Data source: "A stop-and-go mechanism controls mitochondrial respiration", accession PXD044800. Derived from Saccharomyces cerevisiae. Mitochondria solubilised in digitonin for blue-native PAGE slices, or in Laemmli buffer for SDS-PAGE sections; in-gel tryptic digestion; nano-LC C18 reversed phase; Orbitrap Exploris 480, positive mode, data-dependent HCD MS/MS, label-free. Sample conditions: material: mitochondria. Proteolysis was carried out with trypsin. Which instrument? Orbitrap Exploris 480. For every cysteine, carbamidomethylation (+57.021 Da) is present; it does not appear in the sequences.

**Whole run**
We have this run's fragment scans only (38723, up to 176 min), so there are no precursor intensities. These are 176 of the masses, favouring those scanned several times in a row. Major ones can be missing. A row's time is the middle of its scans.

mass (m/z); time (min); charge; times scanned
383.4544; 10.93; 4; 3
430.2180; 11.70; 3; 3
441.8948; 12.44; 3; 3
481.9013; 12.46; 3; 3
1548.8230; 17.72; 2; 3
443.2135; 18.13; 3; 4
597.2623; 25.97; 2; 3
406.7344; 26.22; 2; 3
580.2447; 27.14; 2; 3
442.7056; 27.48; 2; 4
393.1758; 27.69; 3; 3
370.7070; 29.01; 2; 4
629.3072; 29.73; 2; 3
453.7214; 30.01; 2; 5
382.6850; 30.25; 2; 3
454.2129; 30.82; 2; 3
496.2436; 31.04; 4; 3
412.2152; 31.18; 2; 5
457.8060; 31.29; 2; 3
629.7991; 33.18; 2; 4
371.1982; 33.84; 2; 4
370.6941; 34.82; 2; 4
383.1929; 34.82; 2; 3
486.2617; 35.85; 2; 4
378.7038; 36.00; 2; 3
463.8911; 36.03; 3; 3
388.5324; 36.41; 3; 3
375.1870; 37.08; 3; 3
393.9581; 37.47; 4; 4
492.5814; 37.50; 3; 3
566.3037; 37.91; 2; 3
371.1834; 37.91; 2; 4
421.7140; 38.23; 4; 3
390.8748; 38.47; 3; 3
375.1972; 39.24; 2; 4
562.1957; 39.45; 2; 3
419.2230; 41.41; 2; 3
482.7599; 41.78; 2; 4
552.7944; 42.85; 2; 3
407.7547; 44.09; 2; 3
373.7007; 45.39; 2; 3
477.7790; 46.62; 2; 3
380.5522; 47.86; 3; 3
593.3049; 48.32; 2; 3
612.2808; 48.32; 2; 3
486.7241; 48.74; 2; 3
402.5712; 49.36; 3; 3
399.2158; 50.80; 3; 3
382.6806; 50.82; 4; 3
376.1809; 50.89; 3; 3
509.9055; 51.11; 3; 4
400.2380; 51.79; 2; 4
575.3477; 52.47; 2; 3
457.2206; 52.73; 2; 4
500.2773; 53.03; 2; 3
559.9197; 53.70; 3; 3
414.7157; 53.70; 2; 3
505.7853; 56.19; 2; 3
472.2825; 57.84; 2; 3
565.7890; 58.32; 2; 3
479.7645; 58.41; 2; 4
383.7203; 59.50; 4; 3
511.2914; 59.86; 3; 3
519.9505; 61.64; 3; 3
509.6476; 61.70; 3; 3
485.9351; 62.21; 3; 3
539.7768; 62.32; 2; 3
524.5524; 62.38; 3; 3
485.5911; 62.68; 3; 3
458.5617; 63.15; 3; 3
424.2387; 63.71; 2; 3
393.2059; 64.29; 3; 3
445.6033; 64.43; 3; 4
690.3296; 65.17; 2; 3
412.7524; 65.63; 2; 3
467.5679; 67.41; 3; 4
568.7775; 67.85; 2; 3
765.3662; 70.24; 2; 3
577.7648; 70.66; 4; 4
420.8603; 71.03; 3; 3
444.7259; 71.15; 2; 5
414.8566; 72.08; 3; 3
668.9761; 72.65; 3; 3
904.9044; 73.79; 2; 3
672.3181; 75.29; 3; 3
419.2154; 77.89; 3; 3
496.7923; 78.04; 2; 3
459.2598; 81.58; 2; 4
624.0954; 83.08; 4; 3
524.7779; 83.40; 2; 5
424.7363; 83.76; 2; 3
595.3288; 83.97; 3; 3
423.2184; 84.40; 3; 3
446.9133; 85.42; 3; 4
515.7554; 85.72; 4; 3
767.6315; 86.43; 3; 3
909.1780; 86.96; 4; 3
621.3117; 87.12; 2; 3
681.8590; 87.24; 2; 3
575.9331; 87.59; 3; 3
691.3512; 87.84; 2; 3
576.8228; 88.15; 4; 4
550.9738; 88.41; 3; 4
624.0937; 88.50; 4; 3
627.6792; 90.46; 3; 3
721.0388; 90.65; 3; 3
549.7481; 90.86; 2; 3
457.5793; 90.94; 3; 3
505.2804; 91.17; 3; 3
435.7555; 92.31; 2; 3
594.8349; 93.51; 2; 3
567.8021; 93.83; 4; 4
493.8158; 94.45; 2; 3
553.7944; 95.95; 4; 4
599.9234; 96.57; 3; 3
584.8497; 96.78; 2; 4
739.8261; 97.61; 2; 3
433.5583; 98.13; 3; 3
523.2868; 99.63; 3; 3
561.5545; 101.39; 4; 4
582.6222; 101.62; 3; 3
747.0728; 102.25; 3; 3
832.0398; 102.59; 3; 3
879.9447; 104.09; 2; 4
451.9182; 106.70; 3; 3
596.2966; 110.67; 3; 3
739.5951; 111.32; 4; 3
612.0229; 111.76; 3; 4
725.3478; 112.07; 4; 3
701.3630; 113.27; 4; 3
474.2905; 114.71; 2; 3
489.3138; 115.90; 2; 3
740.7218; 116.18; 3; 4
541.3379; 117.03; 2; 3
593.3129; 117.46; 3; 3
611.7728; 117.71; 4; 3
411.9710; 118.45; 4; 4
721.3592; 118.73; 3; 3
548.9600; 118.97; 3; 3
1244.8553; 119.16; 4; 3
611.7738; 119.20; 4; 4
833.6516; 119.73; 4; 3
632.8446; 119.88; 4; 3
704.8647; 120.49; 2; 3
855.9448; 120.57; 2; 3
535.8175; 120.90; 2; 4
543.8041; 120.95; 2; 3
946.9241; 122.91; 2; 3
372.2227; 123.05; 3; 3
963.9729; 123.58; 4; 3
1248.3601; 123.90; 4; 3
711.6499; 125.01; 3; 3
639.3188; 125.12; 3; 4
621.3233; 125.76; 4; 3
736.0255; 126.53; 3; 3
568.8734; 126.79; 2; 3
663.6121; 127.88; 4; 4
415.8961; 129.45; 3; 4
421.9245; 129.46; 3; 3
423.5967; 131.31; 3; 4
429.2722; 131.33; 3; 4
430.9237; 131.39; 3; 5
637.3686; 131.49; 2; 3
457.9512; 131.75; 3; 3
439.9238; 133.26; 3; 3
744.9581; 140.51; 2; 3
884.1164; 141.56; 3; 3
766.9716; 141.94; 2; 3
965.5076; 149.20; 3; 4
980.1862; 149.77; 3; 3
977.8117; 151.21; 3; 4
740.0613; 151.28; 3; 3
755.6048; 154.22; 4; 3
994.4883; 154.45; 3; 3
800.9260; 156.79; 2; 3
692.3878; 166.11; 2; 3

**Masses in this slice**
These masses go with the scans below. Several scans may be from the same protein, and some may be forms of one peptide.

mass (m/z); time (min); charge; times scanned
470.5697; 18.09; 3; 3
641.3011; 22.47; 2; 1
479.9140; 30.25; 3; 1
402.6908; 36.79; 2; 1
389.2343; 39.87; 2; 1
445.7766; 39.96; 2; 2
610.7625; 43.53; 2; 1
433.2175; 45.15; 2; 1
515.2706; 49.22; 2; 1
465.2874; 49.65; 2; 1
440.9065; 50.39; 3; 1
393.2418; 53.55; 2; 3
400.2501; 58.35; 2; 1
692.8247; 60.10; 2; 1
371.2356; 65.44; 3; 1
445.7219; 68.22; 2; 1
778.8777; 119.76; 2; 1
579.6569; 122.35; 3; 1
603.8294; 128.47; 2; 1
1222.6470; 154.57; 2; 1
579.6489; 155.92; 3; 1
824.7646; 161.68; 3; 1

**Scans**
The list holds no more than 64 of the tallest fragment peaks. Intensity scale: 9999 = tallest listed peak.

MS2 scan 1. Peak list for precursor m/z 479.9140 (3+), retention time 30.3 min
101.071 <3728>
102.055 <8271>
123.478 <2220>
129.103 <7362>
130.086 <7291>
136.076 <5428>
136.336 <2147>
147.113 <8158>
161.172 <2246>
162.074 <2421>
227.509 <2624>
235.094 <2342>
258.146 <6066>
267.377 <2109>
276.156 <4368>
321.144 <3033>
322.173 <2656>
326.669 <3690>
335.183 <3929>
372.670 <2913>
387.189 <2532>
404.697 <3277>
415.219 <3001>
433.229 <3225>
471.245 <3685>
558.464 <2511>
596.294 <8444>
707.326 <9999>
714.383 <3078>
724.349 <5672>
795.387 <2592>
Peaks accounted for: 147.113 (y1 +K); 433.229 (y3 +E[+14.0157]E[+14.0157]); 596.294 (y4 +Y); 724.349 (y5 +Q); 795.387 (y6 +A); 129.103 (b2^2 +KK); 258.146 (b4^2 +EE); 322.173 (b5^2 +Q); 714.383 (b6 +A); 130.086 (y1-17); 415.219 (y3-18); 707.326 (y5-17); 387.189 (KEE internal); 101.071 (Q immonium); 102.055 (E immonium); 136.076 (Y immonium)
ID: KKEEQAQYE[+14.0157]E[+14.0157]K [fairly confident, 90%]
From: ATP synthase subunit e, mitochondrial (TIM11, P81449)

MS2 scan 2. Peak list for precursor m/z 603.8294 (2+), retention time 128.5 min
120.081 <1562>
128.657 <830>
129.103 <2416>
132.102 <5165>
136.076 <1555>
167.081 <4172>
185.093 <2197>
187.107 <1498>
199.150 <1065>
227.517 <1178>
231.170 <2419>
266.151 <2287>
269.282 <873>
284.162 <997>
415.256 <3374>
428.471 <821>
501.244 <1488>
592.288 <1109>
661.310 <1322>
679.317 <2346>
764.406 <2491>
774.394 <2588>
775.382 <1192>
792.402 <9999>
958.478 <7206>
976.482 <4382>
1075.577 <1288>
Peaks accounted for: 132.102 (y1 +L); 231.170 (y2 +V); 415.256 (y4 +PS); 592.288 (b4); 679.317 (b5 +S); 792.402 (b6 +L); 976.482 (b8 +PS); 661.310 (b5-18); 774.394 (b6-18); 775.382 (b6-17); 958.478 (b8-18); 764.406 (a6); 167.081 (PS-18 internal); 185.093 (PS internal); 187.107 (SV internal); 266.151 (PSV-18 internal); 284.162 (PSV internal); 501.244 (NWSL internal); 136.076 (Y immonium)
ID: KYNWSLPSVL [confident, 99%]
From: Mitochondrial 2-oxodicarboxylate carrier 1 (ODC1, Q03028)

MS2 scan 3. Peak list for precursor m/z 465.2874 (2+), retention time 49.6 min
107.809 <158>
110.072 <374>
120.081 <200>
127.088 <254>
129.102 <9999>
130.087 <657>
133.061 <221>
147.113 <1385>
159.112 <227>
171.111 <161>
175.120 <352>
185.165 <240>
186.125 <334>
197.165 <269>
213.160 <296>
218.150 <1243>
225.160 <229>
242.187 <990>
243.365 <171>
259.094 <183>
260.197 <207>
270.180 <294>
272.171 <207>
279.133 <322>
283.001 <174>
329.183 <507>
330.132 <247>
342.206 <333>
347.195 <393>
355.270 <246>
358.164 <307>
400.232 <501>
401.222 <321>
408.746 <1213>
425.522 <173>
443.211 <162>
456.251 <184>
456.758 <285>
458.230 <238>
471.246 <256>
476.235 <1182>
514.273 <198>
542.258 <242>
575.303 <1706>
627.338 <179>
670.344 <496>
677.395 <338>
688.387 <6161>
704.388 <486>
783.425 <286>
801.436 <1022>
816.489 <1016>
Peaks accounted for: 147.113 (y1 +K); 218.150 (y2 +A); 347.195 (y3 +E); 476.235 (y4 +E); 575.303 (y5 +V); 688.387 (y6 +L); 816.489 (y7 +K); 408.746 (y7^2); 242.187 (b2 +LK); 355.270 (b3 +L); 129.102 (y1-18); 130.087 (y1-17); 329.183 (y3-18); 400.232 (y7-17^2); 225.160 (b2-17); 185.165 (LV-28 internal); 213.160 (LV internal); 259.094 (EE internal); 330.132 (EEA internal); 358.164 (VEE internal); 471.246 (LVEE internal)
ID: LKLVEEAK [confident, 99%]
From: ATP synthase subunit e, mitochondrial (TIM11, P81449)

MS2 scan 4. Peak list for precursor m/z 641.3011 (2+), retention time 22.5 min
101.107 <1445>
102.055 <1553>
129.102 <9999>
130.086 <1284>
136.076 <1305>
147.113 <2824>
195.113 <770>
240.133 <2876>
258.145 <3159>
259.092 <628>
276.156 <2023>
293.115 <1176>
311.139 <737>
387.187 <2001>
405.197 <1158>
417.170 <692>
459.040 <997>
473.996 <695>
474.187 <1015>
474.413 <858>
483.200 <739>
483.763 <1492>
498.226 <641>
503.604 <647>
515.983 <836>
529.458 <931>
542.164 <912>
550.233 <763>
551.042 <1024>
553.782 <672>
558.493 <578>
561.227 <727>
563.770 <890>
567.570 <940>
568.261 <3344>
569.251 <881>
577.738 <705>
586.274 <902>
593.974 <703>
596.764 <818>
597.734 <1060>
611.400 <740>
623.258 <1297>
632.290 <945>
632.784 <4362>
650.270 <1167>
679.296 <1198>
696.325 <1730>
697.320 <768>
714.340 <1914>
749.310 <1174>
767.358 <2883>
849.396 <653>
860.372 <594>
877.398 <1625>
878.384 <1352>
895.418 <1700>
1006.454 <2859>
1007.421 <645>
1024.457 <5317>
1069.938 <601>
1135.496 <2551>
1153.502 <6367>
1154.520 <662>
Peaks accounted for: 147.113 (y1 +K); 276.156 (y2 +E); 405.197 (y3 +E); 568.261 (y4 +Y); 696.325 (y5 +Q); 767.358 (y6 +A); 895.418 (y7 +Q); 1024.457 (y8 +E); 1153.502 (y9 +E); 258.145 (b2 +KE); 387.187 (b3 +E); 586.274 (b5 +QA); 714.340 (b6 +Q); 877.398 (b7 +Y); 1006.454 (b8 +E); 1135.496 (b9 +E); 129.102 (y1-18); 130.086 (y1-17); 679.296 (y5-17); 878.384 (y7-17); 1007.421 (y8-17); 240.133 (b2-18); 498.226 (b4-17); 569.251 (b5-17); 697.320 (b6-17); 860.372 (b7-17); 101.107 (a1); 632.290 (p-18^2); 632.784 (p-17^2); 259.092 (EE internal); 293.115 (YE internal); 102.055 (E immonium); 136.076 (Y immonium)
ID: KEEQAQYEEK [confident, 99%]
From: ATP synthase subunit e, mitochondrial (TIM11, P81449)

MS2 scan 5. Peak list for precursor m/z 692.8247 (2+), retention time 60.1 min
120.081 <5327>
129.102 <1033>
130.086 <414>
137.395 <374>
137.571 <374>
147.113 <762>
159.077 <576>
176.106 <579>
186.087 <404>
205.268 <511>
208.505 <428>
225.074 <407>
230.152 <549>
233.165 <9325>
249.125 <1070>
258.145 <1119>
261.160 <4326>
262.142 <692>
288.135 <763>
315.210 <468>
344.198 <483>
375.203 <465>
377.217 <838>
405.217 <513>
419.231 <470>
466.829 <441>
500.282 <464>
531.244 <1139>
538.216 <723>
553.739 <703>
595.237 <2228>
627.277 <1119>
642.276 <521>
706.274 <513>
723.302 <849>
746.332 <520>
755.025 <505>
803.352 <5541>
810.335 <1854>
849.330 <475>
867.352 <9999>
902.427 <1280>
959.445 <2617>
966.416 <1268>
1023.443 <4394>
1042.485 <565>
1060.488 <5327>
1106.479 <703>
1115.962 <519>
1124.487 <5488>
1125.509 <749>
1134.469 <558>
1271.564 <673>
Peaks accounted for: 147.113 (y1 +K); 262.142 (y2 +D); 538.216 (y4 +M[+15.9949]E); 595.237 (y5 +G); 723.302 (y6 +Q); 810.335 (y7 +S); 867.352 (y8 +G); 966.416 (y9 +V); 1023.443 (y10 +G); 1124.487 (y11 +T); 1271.564 (y12 +F); 261.160 (b2 +IF); 419.231 (b4 +TG); 129.102 (y1-18); 130.086 (y1-17); 531.244 (y5-64); 706.274 (y6-17); 746.332 (y7-64); 803.352 (y8-64); 849.330 (y8-18); 902.427 (y9-64); 959.445 (y10-64); 1060.488 (y11-64); 553.739 (y11-18^2); 627.277 (y12-18^2); 344.198 (b3-18); 500.282 (b5-18); 1106.479 (b11-17); 233.165 (a2); 159.077 (TG internal); 186.087 (QG internal); 249.125 (FT internal); 258.145 (TGV internal); 405.217 (FTGV internal); 120.081 (F immonium)
ID: IFTGVGSQGM[+15.9949]EDK [confident, 99%]
From: Uncharacterized protein YNR040W (YNR040W, P53736)

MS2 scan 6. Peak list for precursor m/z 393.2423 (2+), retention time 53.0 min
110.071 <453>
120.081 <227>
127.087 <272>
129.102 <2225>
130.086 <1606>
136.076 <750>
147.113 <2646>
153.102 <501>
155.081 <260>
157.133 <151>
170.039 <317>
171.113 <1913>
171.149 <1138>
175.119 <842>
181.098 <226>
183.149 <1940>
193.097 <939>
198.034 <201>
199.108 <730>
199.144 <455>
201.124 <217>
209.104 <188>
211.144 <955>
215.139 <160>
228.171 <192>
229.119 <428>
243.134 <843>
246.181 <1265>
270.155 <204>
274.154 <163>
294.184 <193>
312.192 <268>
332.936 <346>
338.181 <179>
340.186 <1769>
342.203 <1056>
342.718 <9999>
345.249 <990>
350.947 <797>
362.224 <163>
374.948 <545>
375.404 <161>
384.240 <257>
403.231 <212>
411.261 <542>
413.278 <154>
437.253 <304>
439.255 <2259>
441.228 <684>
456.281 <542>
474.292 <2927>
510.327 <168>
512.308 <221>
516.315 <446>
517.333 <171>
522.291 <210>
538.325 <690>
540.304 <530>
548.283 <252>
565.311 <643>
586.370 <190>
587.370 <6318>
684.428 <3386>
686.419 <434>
Peaks accounted for: 147.113 (y1 +K); 246.181 (y2 +V); 345.249 (y3 +V); 474.292 (y4 +E); 587.370 (y5 +I); 684.428 (y6 +P); 342.718 (y6^2); 199.108 (b2 +TP); 312.192 (b3 +I); 540.304 (b5 +EV); 129.102 (y1-18); 130.086 (y1-17); 228.171 (y2-18); 456.281 (y4-18); 181.098 (b2-18); 294.184 (b3-18); 522.291 (b5-18); 171.113 (a2); 512.308 (a5); 384.240 (p-18^2); 171.149 (VV-28 internal); 183.149 (PI-28 internal); 199.144 (VV internal); 201.124 (EV-28 internal); 211.144 (PI internal); 215.139 (IE-28 internal); 229.119 (EV internal); 243.134 (IE internal); 340.186 (PIE internal); 342.203 (IEV internal); 439.255 (PIEV internal); 538.325 (PIEVV internal)
ID: TPIEVVK [confident, 99%]
From: Mitochondrial 2-oxodicarboxylate carrier 1 (ODC1, Q03028)

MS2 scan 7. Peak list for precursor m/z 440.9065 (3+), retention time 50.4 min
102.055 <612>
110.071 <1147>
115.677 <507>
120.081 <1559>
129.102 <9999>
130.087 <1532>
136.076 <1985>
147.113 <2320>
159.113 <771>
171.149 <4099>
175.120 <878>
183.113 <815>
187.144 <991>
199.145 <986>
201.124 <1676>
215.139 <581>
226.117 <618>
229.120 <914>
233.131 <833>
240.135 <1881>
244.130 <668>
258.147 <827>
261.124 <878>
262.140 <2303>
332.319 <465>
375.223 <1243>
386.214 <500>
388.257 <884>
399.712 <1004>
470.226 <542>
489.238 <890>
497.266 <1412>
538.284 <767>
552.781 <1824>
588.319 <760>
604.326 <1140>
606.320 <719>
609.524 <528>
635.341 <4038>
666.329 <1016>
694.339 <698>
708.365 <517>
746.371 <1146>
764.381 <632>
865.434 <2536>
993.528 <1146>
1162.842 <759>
Peaks accounted for: 147.113 (y1 +K); 262.140 (y2 +D); 375.223 (y3 +I); 538.284 (y4 +Y); 635.341 (y5 +P); 764.381 (y6 +E); 865.434 (y7 +T); 993.528 (y8 +K); 497.266 (y8^2); 199.145 (b2 +VV); 129.102 (y1-18); 130.087 (y1-17); 244.130 (y2-18); 746.371 (y6-18); 552.781 (y9-18^2); 171.149 (a2); 201.124 (VE-28 internal); 229.120 (VE internal); 233.131 (PY-28 internal); 240.135 (EK-18 internal); 258.147 (EK internal); 261.124 (PY internal); 489.238 (PYID internal); 102.055 (E immonium); 136.076 (Y immonium)
ID: VVEKTEPYIDK [confident, 99%]
From: Reticulon-like protein 2 (RTN2, Q12443)

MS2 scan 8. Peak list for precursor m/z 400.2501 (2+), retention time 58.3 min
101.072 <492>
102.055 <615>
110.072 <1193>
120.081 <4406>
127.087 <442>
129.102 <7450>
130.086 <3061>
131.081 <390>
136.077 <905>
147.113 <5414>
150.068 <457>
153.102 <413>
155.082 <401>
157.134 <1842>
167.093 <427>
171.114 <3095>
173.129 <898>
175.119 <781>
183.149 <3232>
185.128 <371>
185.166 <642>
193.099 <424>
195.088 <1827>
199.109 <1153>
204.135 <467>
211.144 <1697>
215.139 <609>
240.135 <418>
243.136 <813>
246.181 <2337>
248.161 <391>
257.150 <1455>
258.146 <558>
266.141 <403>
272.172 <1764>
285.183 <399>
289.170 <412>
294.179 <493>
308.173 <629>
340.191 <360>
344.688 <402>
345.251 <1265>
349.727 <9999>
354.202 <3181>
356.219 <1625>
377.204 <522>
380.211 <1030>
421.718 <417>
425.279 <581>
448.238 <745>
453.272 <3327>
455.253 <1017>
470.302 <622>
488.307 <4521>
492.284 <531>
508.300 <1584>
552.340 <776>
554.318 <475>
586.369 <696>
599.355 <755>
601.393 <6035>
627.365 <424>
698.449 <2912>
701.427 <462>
Against scan 6, this peptide measures about 14.02 Da heavier. The peaks in common include that scan's b2, y1, y2 and y3. Shifted by that mass, divided by the ion's charge: scan 6's b5 to 554.318, y4 to 488.307, y5 to 601.393, y6 to 698.449, y6^2 to 349.727.
Peaks accounted for: 147.113 (y1 +K); 246.181 (y2 +V); 345.251 (y3 +V); 488.307 (y4 +E[+14.0157]); 601.393 (y5 +I); 698.449 (y6 +P); 349.727 (y6^2); 199.109 (b2 +TP); 455.253 (b4 +IE[+14.0157]); 554.318 (b5 +V); 129.102 (y1-18); 130.086 (y1-17); 470.302 (y4-18); 294.179 (b3-18); 171.114 (a2); 183.149 (PI-28 internal); 211.144 (PI internal); 215.139 (E[+14.0157]V-28 internal); 243.136 (E[+14.0157]V internal); 257.150 (IE[+14.0157] internal); 354.202 (PIE[+14.0157] internal); 356.219 (IE[+14.0157]V internal); 453.272 (PIE[+14.0157]V internal); 552.340 (PIE[+14.0157]VV internal)
ID: TPIE[+14.0157]VVK [fairly confident, 90%]
From: Mitochondrial 2-oxodicarboxylate carrier 1 (ODC1, Q03028)

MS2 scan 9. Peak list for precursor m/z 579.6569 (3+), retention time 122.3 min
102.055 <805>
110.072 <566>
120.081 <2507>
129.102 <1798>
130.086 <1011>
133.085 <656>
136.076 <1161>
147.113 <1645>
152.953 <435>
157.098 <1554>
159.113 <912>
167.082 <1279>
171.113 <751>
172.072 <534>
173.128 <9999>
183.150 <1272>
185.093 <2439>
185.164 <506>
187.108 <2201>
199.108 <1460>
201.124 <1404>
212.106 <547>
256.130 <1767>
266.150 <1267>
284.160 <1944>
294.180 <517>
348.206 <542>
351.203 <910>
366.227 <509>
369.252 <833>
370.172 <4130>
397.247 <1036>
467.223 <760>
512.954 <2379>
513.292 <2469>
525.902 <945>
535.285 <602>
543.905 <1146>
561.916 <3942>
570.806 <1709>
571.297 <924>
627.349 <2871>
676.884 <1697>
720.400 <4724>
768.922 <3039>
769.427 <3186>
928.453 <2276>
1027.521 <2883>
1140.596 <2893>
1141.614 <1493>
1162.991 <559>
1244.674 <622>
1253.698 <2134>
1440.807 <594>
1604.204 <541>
Peaks accounted for: 147.113 (y1 +K); 294.180 (y2 +F); 351.203 (y3 +G); 928.453 (y7); 1027.521 (y8 +V); 1140.596 (y9 +L); 570.806 (y9^2); 1253.698 (y10 +L); 627.349 (y10^2); 676.884 (y11^2 +V); 720.400 (y12^2 +S); 768.922 (y13^2 +P); 512.954 (y13^3); 201.124 (b2 +SL); 129.102 (y1-18); 130.086 (y1-17); 173.128 (a2); 157.098 (PS-28 internal); 159.113 (SV-28 internal); 167.082 (PS-18 internal); 185.093 (PS internal); 187.108 (SV internal); 266.150 (PSV-18 internal); 284.160 (PSV internal); 397.247 (LPSV internal); 102.055 (E immonium); 120.081 (F immonium); 136.076 (Y immonium); 513.292 (y13^3 13C); 769.427 (y13^2 13C)
ID: SLPSVLLVYREEGFK [confident, 99%]
From: Mitochondrial 2-oxodicarboxylate carrier 1 (ODC1, Q03028)

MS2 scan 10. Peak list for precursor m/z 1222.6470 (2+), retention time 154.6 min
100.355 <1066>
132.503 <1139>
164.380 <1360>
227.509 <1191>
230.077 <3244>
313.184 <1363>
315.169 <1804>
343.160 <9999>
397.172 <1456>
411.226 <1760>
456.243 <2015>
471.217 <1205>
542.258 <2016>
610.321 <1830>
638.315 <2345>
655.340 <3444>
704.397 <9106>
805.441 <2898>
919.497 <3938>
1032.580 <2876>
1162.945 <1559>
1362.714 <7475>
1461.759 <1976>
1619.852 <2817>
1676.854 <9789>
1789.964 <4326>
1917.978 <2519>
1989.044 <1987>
Peaks accounted for: 704.397 (y6); 805.441 (y7 +T); 919.497 (y8 +N); 1032.580 (y9 +L); 1362.714 (y12 +GCL); 1461.759 (y13 +V); 1619.852 (y15 +GT); 1676.854 (y16 +G); 1789.964 (y17 +I); 1917.978 (y19 +GA); 1989.044 (y20 +A); 230.077 (b2 +ND); 343.160 (b3 +L); 456.243 (b4 +I); 655.340 (b7 +AGA); 638.315 (b7-17); 315.169 (a3); 313.184 (IAGA internal)
ID: NDLIAGAIGGTVGCLLNTPFDVVK [confident, 99%]
From: Mitochondrial 2-oxodicarboxylate carrier 1 (ODC1, Q03028)

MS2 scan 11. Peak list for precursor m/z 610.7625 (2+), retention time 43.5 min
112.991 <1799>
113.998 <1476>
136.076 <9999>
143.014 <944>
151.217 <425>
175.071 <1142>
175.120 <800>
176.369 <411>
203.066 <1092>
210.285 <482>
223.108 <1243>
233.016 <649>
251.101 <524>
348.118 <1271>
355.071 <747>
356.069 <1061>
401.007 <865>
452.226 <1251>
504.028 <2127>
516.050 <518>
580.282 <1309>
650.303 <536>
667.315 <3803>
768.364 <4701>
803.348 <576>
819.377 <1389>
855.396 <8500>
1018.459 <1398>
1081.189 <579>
Peaks accounted for: 175.120 (y1 +R); 452.226 (y3 +YN); 580.282 (y4 +Q); 667.315 (y5 +S); 768.364 (y6 +T); 855.396 (y7 +S); 1018.459 (y8 +Y); 203.066 (b2 +DS); 348.118 (b3-18); 175.071 (a2); 223.108 (SY-28 internal); 251.101 (SY internal); 136.076 (Y immonium)
ID: DSYSTSQYNR [confident, 99%]
From: Reticulon-like protein 2 (RTN2, Q12443)

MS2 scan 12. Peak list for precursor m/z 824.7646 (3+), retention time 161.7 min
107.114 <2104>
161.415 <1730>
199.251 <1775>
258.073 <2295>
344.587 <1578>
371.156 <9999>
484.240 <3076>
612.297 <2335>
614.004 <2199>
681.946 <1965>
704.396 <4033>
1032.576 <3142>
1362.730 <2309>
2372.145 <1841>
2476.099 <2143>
Peaks accounted for: 704.396 (y6); 1032.576 (y9 +LNT); 1362.730 (y12 +GCL); 258.073 (b2 +[+27.9949]-ND); 371.156 (b3 +L); 484.240 (b4 +I); 612.297 (b6 +AG)
ID: [+27.9949]-NDLIAGAIGGTVGCLLNTPFDVVK [tentative, 40%]
From: Mitochondrial 2-oxodicarboxylate carrier 1 (ODC1, Q03028), if the peptide is right

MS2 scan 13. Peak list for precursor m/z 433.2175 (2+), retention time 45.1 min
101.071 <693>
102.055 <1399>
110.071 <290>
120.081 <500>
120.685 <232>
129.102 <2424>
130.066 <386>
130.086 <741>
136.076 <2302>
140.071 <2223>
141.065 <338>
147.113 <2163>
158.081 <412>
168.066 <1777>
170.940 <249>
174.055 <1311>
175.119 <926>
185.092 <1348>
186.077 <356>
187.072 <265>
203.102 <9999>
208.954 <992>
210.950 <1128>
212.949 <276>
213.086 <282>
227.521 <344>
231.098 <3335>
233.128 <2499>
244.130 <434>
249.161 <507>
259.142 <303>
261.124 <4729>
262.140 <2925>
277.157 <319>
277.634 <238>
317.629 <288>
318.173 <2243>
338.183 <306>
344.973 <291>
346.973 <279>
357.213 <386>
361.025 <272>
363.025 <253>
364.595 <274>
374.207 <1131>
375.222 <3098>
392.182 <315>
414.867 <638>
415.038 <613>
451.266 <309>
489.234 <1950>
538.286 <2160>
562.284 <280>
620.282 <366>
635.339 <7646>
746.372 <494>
Against scan 7, this peptide measures about 455.28 Da lighter. The peaks in common include that scan's y1, y2, y3, y4 and y5.
Peaks accounted for: 147.113 (y1 +K); 262.140 (y2 +D); 375.222 (y3 +I); 538.286 (y4 +Y); 635.339 (y5 +P); 318.173 (y5^2); 231.098 (b2 +TE); 129.102 (y1-18); 130.086 (y1-17); 244.130 (y2-18); 357.213 (y3-18); 746.372 (y6-18); 213.086 (b2-18); 203.102 (a2); 233.128 (PY-28 internal); 249.161 (YI-28 internal); 261.124 (PY internal); 277.157 (YI internal); 374.207 (PYI internal); 392.182 (YID internal); 489.234 (PYID internal); 102.055 (E immonium); 136.076 (Y immonium)
ID: TEPYIDK [confident, 99%]
From: Reticulon-like protein 2 (RTN2, Q12443)

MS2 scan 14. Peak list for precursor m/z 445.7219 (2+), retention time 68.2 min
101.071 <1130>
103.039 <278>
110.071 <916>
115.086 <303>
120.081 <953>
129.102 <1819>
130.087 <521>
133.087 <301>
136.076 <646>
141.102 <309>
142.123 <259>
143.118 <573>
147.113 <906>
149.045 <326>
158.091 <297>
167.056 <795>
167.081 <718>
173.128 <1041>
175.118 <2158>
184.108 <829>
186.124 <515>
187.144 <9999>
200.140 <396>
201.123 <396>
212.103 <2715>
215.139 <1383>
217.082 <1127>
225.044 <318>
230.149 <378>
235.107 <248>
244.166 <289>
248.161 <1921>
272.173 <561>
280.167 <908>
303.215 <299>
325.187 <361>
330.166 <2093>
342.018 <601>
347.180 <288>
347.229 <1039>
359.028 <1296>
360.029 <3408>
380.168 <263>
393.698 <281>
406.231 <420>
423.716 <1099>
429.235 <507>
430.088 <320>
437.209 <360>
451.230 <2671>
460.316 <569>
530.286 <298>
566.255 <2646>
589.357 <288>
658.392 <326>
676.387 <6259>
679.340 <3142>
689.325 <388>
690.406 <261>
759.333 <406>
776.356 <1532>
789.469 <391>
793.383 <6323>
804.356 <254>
Peaks accounted for: 175.118 (y1 +R); 451.230 (y3 +FE); 566.255 (y4 +D); 679.340 (y5 +I); 793.383 (y6 +N); 212.103 (b2 +PN); 325.187 (b3 +I); 158.091 (y1-17); 776.356 (y6-17); 184.108 (a2); 437.209 (p-17^2); 120.081 (F immonium)
ID: PNIDFER [confident, 98%]
From: ATP synthase subunit e, mitochondrial (TIM11, P81449)

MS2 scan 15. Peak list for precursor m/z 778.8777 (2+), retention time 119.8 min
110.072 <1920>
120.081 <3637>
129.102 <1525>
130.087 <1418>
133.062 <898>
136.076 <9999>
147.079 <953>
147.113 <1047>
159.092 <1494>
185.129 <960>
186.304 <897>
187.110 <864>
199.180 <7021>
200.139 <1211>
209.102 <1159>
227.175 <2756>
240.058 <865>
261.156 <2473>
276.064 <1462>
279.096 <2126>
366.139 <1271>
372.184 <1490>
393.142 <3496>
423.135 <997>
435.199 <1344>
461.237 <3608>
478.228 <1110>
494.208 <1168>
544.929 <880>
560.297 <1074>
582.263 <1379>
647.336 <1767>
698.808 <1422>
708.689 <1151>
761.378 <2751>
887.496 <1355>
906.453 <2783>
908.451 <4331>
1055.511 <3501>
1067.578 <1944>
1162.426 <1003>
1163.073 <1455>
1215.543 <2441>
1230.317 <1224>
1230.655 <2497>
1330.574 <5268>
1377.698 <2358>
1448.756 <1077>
Peaks accounted for: 147.113 (y1 +K); 261.156 (y2 +N); 461.237 (y4 +AE); 560.297 (y5 +V); 647.336 (y6 +S); 761.378 (y7 +N); 908.451 (y8 +F); 1055.511 (y9 +F); 1215.543 (y10 +C); 1330.574 (y11 +D); 227.175 (b2 +IL); 129.102 (y1-18); 130.087 (y1-17); 372.184 (y3-18); 199.180 (a2); 187.110 (SV internal); 276.064 (DC internal); 423.135 (DCF internal); 120.081 (F immonium)
ID: ILDCFFNSVAENK [confident, 99%]
From: Uncharacterized protein YNR040W (YNR040W, P53736)

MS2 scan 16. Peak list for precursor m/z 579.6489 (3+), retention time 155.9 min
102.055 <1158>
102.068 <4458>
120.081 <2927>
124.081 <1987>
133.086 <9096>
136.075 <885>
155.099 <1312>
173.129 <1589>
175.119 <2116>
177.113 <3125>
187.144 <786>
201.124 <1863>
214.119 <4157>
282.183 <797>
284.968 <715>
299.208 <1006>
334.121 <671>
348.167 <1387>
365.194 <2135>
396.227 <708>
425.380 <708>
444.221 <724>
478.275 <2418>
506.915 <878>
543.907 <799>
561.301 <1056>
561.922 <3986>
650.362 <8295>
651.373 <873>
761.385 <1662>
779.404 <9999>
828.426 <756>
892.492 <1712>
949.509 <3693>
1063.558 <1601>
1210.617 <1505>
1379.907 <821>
Peaks accounted for: 175.119 (y1 +R); 365.194 (y2 +W[+3.9949]); 478.275 (y3 +I); 650.362 (y5 +AT); 779.404 (y6 +E); 892.492 (y7 +L); 949.509 (y8 +G); 1063.558 (y9 +N); 1210.617 (y10 +F); 214.119 (b3 +GGV); 348.167 (y2-17); 396.227 (b5-18); 828.426 (b9-17); 173.129 (LS-28 internal); 201.124 (LS internal); 102.055 (E immonium); 120.081 (F immonium)
ID: GGVLSLFNGLEATIW[+3.9949]R [fairly confident, 90%]
From: Mitochondrial 2-oxodicarboxylate carrier 1 (ODC1, Q03028)

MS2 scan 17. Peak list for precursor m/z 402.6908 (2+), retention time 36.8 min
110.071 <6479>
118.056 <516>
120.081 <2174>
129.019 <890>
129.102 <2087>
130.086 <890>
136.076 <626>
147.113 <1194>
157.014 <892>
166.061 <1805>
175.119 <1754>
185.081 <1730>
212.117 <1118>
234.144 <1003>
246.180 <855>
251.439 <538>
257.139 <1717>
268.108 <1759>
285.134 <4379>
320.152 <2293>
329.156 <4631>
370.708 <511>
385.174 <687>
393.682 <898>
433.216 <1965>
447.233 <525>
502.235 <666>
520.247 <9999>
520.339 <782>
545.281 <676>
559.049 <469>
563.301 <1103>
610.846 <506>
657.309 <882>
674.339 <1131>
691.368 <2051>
Peaks accounted for: 175.119 (y1 +R); 433.216 (y4 +GNS); 520.247 (y5 +S); 657.309 (y6 +H); 329.156 (y6^2); 285.134 (b2 +FH); 502.235 (y5-18); 320.152 (y6-18^2); 257.139 (a2); 393.682 (p-18^2); 110.071 (H immonium); 120.081 (F immonium)
ID: FHSGNSR [fairly confident, 95%]
From: Uncharacterized protein YNR040W (YNR040W, P53736)

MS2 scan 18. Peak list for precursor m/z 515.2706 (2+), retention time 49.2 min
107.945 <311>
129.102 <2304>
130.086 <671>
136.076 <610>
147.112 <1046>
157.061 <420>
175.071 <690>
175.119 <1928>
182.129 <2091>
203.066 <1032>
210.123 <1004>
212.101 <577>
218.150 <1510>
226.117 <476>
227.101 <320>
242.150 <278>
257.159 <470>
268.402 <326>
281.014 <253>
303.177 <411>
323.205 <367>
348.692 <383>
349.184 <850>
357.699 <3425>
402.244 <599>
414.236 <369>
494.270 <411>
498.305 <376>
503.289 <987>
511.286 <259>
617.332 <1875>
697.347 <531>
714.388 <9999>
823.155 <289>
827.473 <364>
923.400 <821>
Peaks accounted for: 175.119 (y1 +R); 303.177 (y2 +Q); 402.244 (y3 +V); 503.289 (y4 +T); 617.332 (y5 +N); 714.388 (y6 +P); 357.699 (y6^2); 827.473 (y7 +L); 414.236 (y7^2); 203.066 (b2 +SD); 348.692 (y6-18^2); 349.184 (y6-17^2); 175.071 (a2); 212.101 (PN internal)
ID: SDLPNTVQR [confident, 99%]
From: Mitochondrial nicotinamide adenine dinucleotide transporter 2 (YEA6, P39953)

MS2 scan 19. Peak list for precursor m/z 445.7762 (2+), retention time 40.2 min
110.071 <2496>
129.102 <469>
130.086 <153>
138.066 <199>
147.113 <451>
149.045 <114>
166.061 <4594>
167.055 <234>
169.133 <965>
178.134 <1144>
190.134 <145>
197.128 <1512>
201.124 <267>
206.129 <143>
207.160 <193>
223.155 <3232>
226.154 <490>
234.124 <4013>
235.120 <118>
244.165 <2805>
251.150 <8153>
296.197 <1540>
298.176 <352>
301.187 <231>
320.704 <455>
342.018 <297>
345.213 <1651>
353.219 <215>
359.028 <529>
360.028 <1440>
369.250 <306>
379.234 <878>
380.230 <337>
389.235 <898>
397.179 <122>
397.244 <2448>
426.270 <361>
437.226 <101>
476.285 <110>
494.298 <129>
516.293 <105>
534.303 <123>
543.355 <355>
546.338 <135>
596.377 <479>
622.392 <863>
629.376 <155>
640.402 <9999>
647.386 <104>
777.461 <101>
Peaks accounted for: 147.113 (y1 +K); 244.165 (y2 +P); 345.213 (y3 +T); 543.355 (y5 +VV); 640.402 (y6 +P); 320.704 (y6^2); 777.461 (y7 +H); 389.235 (y7^2); 251.150 (b2 +LH); 546.338 (b5 +PVV); 647.386 (b6 +T); 129.102 (y1-18); 130.086 (y1-17); 226.154 (y2-18); 426.270 (y4-18); 622.392 (y6-18); 380.230 (y7-18^2); 629.376 (b6-18); 223.155 (a2); 169.133 (PV-28 internal); 197.128 (PV internal); 201.124 (VT internal); 235.120 (HP internal); 296.197 (PVV internal); 298.176 (VTP internal); 397.244 (PVVT internal); 494.298 (PVVTP internal); 110.071 (H immonium)
ID: LHPVVTPK [confident, 99%]
From: ATP synthase subunit e, mitochondrial (TIM11, P81449)

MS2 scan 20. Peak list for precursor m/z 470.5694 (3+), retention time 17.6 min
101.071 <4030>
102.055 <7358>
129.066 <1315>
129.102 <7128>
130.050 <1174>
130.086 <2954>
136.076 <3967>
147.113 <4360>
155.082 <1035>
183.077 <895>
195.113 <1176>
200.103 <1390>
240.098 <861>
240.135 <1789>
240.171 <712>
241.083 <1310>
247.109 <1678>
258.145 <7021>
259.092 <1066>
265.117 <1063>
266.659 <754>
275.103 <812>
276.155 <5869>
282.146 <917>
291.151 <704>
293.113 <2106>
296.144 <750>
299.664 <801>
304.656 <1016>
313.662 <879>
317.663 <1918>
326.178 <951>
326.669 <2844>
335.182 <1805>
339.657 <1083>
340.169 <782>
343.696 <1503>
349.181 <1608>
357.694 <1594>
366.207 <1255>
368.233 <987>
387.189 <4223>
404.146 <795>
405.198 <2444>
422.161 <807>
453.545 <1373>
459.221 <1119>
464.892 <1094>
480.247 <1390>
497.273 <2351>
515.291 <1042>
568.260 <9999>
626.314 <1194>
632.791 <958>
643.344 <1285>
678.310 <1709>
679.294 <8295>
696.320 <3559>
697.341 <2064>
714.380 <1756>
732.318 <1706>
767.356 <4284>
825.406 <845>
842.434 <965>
Relative to scan 1, the neutral mass is about 28.03 Da lighter. Recurring here: that scan's b2^2, b4^2, b6 and y1. Shifted by that mass: scan 1's y3 to 405.198, y4 to 568.260, y5 to 696.320, y6 to 767.356.
Peaks accounted for: 147.113 (y1 +K); 276.155 (y2 +E); 405.198 (y3 +E); 568.260 (y4 +Y); 696.320 (y5 +Q); 767.356 (y6 +A); 129.102 (b2^2 +KK); 258.145 (b4^2 +EE); 643.344 (b5 +Q); 714.380 (b6 +A); 357.694 (b6^2); 842.434 (b7 +Q); 130.086 (y1-17); 387.189 (y3-18); 678.310 (y5-18); 679.294 (y5-17); 339.657 (y5-18^2); 632.791 (y10-17^2); 240.171 (b2-17); 368.233 (b3-18); 497.273 (b4-18); 626.314 (b5-17); 313.662 (b5-17^2); 349.181 (b6-17^2); 825.406 (b7-17); 464.892 (p-17^3); 200.103 (QA internal); 241.083 (EE-18 internal); 259.092 (EE internal); 265.117 (YE-28 internal); 275.103 (YE-18 internal); 293.113 (YE internal); 101.071 (Q immonium); 102.055 (E immonium); 136.076 (Y immonium)
ID: KKEEQAQYEEK [confident, 99%]
From: ATP synthase subunit e, mitochondrial (TIM11, P81449)

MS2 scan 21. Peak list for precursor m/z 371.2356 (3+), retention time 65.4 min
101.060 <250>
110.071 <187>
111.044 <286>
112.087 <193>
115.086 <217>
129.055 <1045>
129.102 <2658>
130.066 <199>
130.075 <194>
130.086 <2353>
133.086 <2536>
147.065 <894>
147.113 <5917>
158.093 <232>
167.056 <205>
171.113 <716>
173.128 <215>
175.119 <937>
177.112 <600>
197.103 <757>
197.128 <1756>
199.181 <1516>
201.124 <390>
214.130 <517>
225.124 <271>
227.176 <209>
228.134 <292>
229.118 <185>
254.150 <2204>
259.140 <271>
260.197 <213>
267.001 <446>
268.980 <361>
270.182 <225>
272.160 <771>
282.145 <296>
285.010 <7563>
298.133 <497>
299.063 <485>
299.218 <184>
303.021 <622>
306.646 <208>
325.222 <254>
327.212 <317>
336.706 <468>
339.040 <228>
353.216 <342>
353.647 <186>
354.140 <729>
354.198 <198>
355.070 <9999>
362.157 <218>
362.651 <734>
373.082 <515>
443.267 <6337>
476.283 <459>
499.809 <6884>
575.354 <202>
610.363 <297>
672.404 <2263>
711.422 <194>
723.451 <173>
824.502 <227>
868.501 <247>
Peaks accounted for: 175.119 (y1 +R); 476.283 (y4 +SIT); 575.354 (y5 +V); 672.404 (y6 +P); 336.706 (y6^2); 443.267 (y8^2 +GR); 499.809 (y9^2 +L); 227.176 (b2 +LL); 723.451 (b7); 158.093 (y1-17); 259.140 (y2-17); 130.075 (y2-17^2); 868.501 (y8-17); 199.181 (a2); 327.212 (LGR internal); 112.087 (R-17 immonium)
ID: LLGRPVSITR [confident, 99%]
From: Uncharacterized protein YNR040W (YNR040W, P53736)

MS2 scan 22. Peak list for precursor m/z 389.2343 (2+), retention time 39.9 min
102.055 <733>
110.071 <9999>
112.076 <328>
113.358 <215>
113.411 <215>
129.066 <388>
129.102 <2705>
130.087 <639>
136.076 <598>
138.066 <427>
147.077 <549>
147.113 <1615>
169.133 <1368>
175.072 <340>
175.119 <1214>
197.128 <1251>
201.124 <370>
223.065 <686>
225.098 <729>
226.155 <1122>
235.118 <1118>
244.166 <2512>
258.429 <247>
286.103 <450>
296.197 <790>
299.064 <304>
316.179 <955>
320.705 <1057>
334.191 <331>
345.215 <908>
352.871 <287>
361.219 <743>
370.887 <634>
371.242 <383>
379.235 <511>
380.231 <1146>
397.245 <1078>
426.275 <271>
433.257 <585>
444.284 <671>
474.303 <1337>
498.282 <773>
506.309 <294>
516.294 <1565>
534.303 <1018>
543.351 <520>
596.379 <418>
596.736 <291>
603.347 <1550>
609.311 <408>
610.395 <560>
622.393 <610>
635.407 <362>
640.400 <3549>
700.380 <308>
Against scan 19, the neutral mass is about 113.08 Da lighter. Shared peaks include that scan's y1, y2, y3, y5, y6 and y6^2. Moved by the same mass: that scan's b5 to 433.257 (b4 here), b6 to 534.303 (b5 here).
Peaks accounted for: 147.113 (y1 +K); 244.166 (y2 +P); 345.215 (y3 +T); 444.284 (y4 +V); 543.351 (y5 +V); 640.400 (y6 +P); 320.705 (y6^2); 235.118 (b2 +HP); 334.191 (b3 +V); 433.257 (b4 +V); 534.303 (b5 +T); 316.179 (b6^2 +P); 129.102 (y1-18); 130.087 (y1-17); 226.155 (y2-18); 426.275 (y4-18); 622.393 (y6-18); 516.294 (b5-18); 506.309 (a5); 380.231 (p-18^2); 169.133 (PV-28 internal); 197.128 (PV internal); 201.124 (VT internal); 296.197 (PVV internal); 397.245 (PVVT internal); 110.071 (H immonium)
ID: HPVVTPK [confident, 99%]
From: ATP synthase subunit e, mitochondrial (TIM11, P81449)

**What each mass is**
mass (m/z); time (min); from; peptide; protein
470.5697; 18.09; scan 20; KKEEQAQYEEK; TIM11
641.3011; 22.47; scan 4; KEEQAQYEEK; TIM11
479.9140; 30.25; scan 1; KKEEQAQYE[+14.0157]E[+14.0157]K; TIM11
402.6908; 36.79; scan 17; FHSGNSR; YNR040W
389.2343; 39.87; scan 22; HPVVTPK; TIM11
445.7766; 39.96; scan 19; LHPVVTPK; TIM11
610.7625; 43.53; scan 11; DSYSTSQYNR; RTN2
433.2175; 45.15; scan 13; TEPYIDK; RTN2
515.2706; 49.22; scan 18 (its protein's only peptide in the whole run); SDLPNTVQR; YEA6 (rests on one peptide)
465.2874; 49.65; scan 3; LKLVEEAK; TIM11
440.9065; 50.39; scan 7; VVEKTEPYIDK; RTN2
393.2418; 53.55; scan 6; TPIEVVK; ODC1
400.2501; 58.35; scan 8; TPIE[+14.0157]VVK; ODC1
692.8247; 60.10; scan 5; IFTGVGSQGM[+15.9949]EDK; YNR040W
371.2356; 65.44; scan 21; LLGRPVSITR; YNR040W
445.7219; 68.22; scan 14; PNIDFER; TIM11
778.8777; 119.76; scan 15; ILDCFFNSVAENK; YNR040W
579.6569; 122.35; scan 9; SLPSVLLVYREEGFK; ODC1
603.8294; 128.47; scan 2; KYNWSLPSVL; ODC1
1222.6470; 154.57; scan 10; NDLIAGAIGGTVGCLLNTPFDVVK; ODC1
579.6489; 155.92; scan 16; GGVLSLFNGLEATIW[+3.9949]R; ODC1
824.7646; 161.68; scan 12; [+27.9949]-NDLIAGAIGGTVGCLLNTPFDVVK (only a guess); ODC1, if the peptide is right

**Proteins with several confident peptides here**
- Scans 1, 3, 4, 14, 19, 20 and 22: 6 peptides of ATP synthase subunit e, mitochondrial (TIM11, P81449). These scans cover residues 32-50, 56-63 and 76-82 of its 96 residues.
- Scans 2, 6, 8, 9, 10 and 16: 5 peptides of Mitochondrial 2-oxodicarboxylate carrier 1 (ODC1, Q03028). These scans cover residues 159-165, 171-186, 217-240 and 252-270 of its 310 residues. Scan 12 may belong here too.
- Scans 5, 15, 17 and 21: 4 peptides of Uncharacterized protein YNR040W (YNR040W, P53736). These scans cover residues 139-148, 161-173, 208-220 and 240-246 of its 256 residues.
- Scans 7, 11 and 13: 3 peptides of Reticulon-like protein 2 (RTN2, Q12443). These scans cover residues 203-213 and 263-272 of its 393 residues.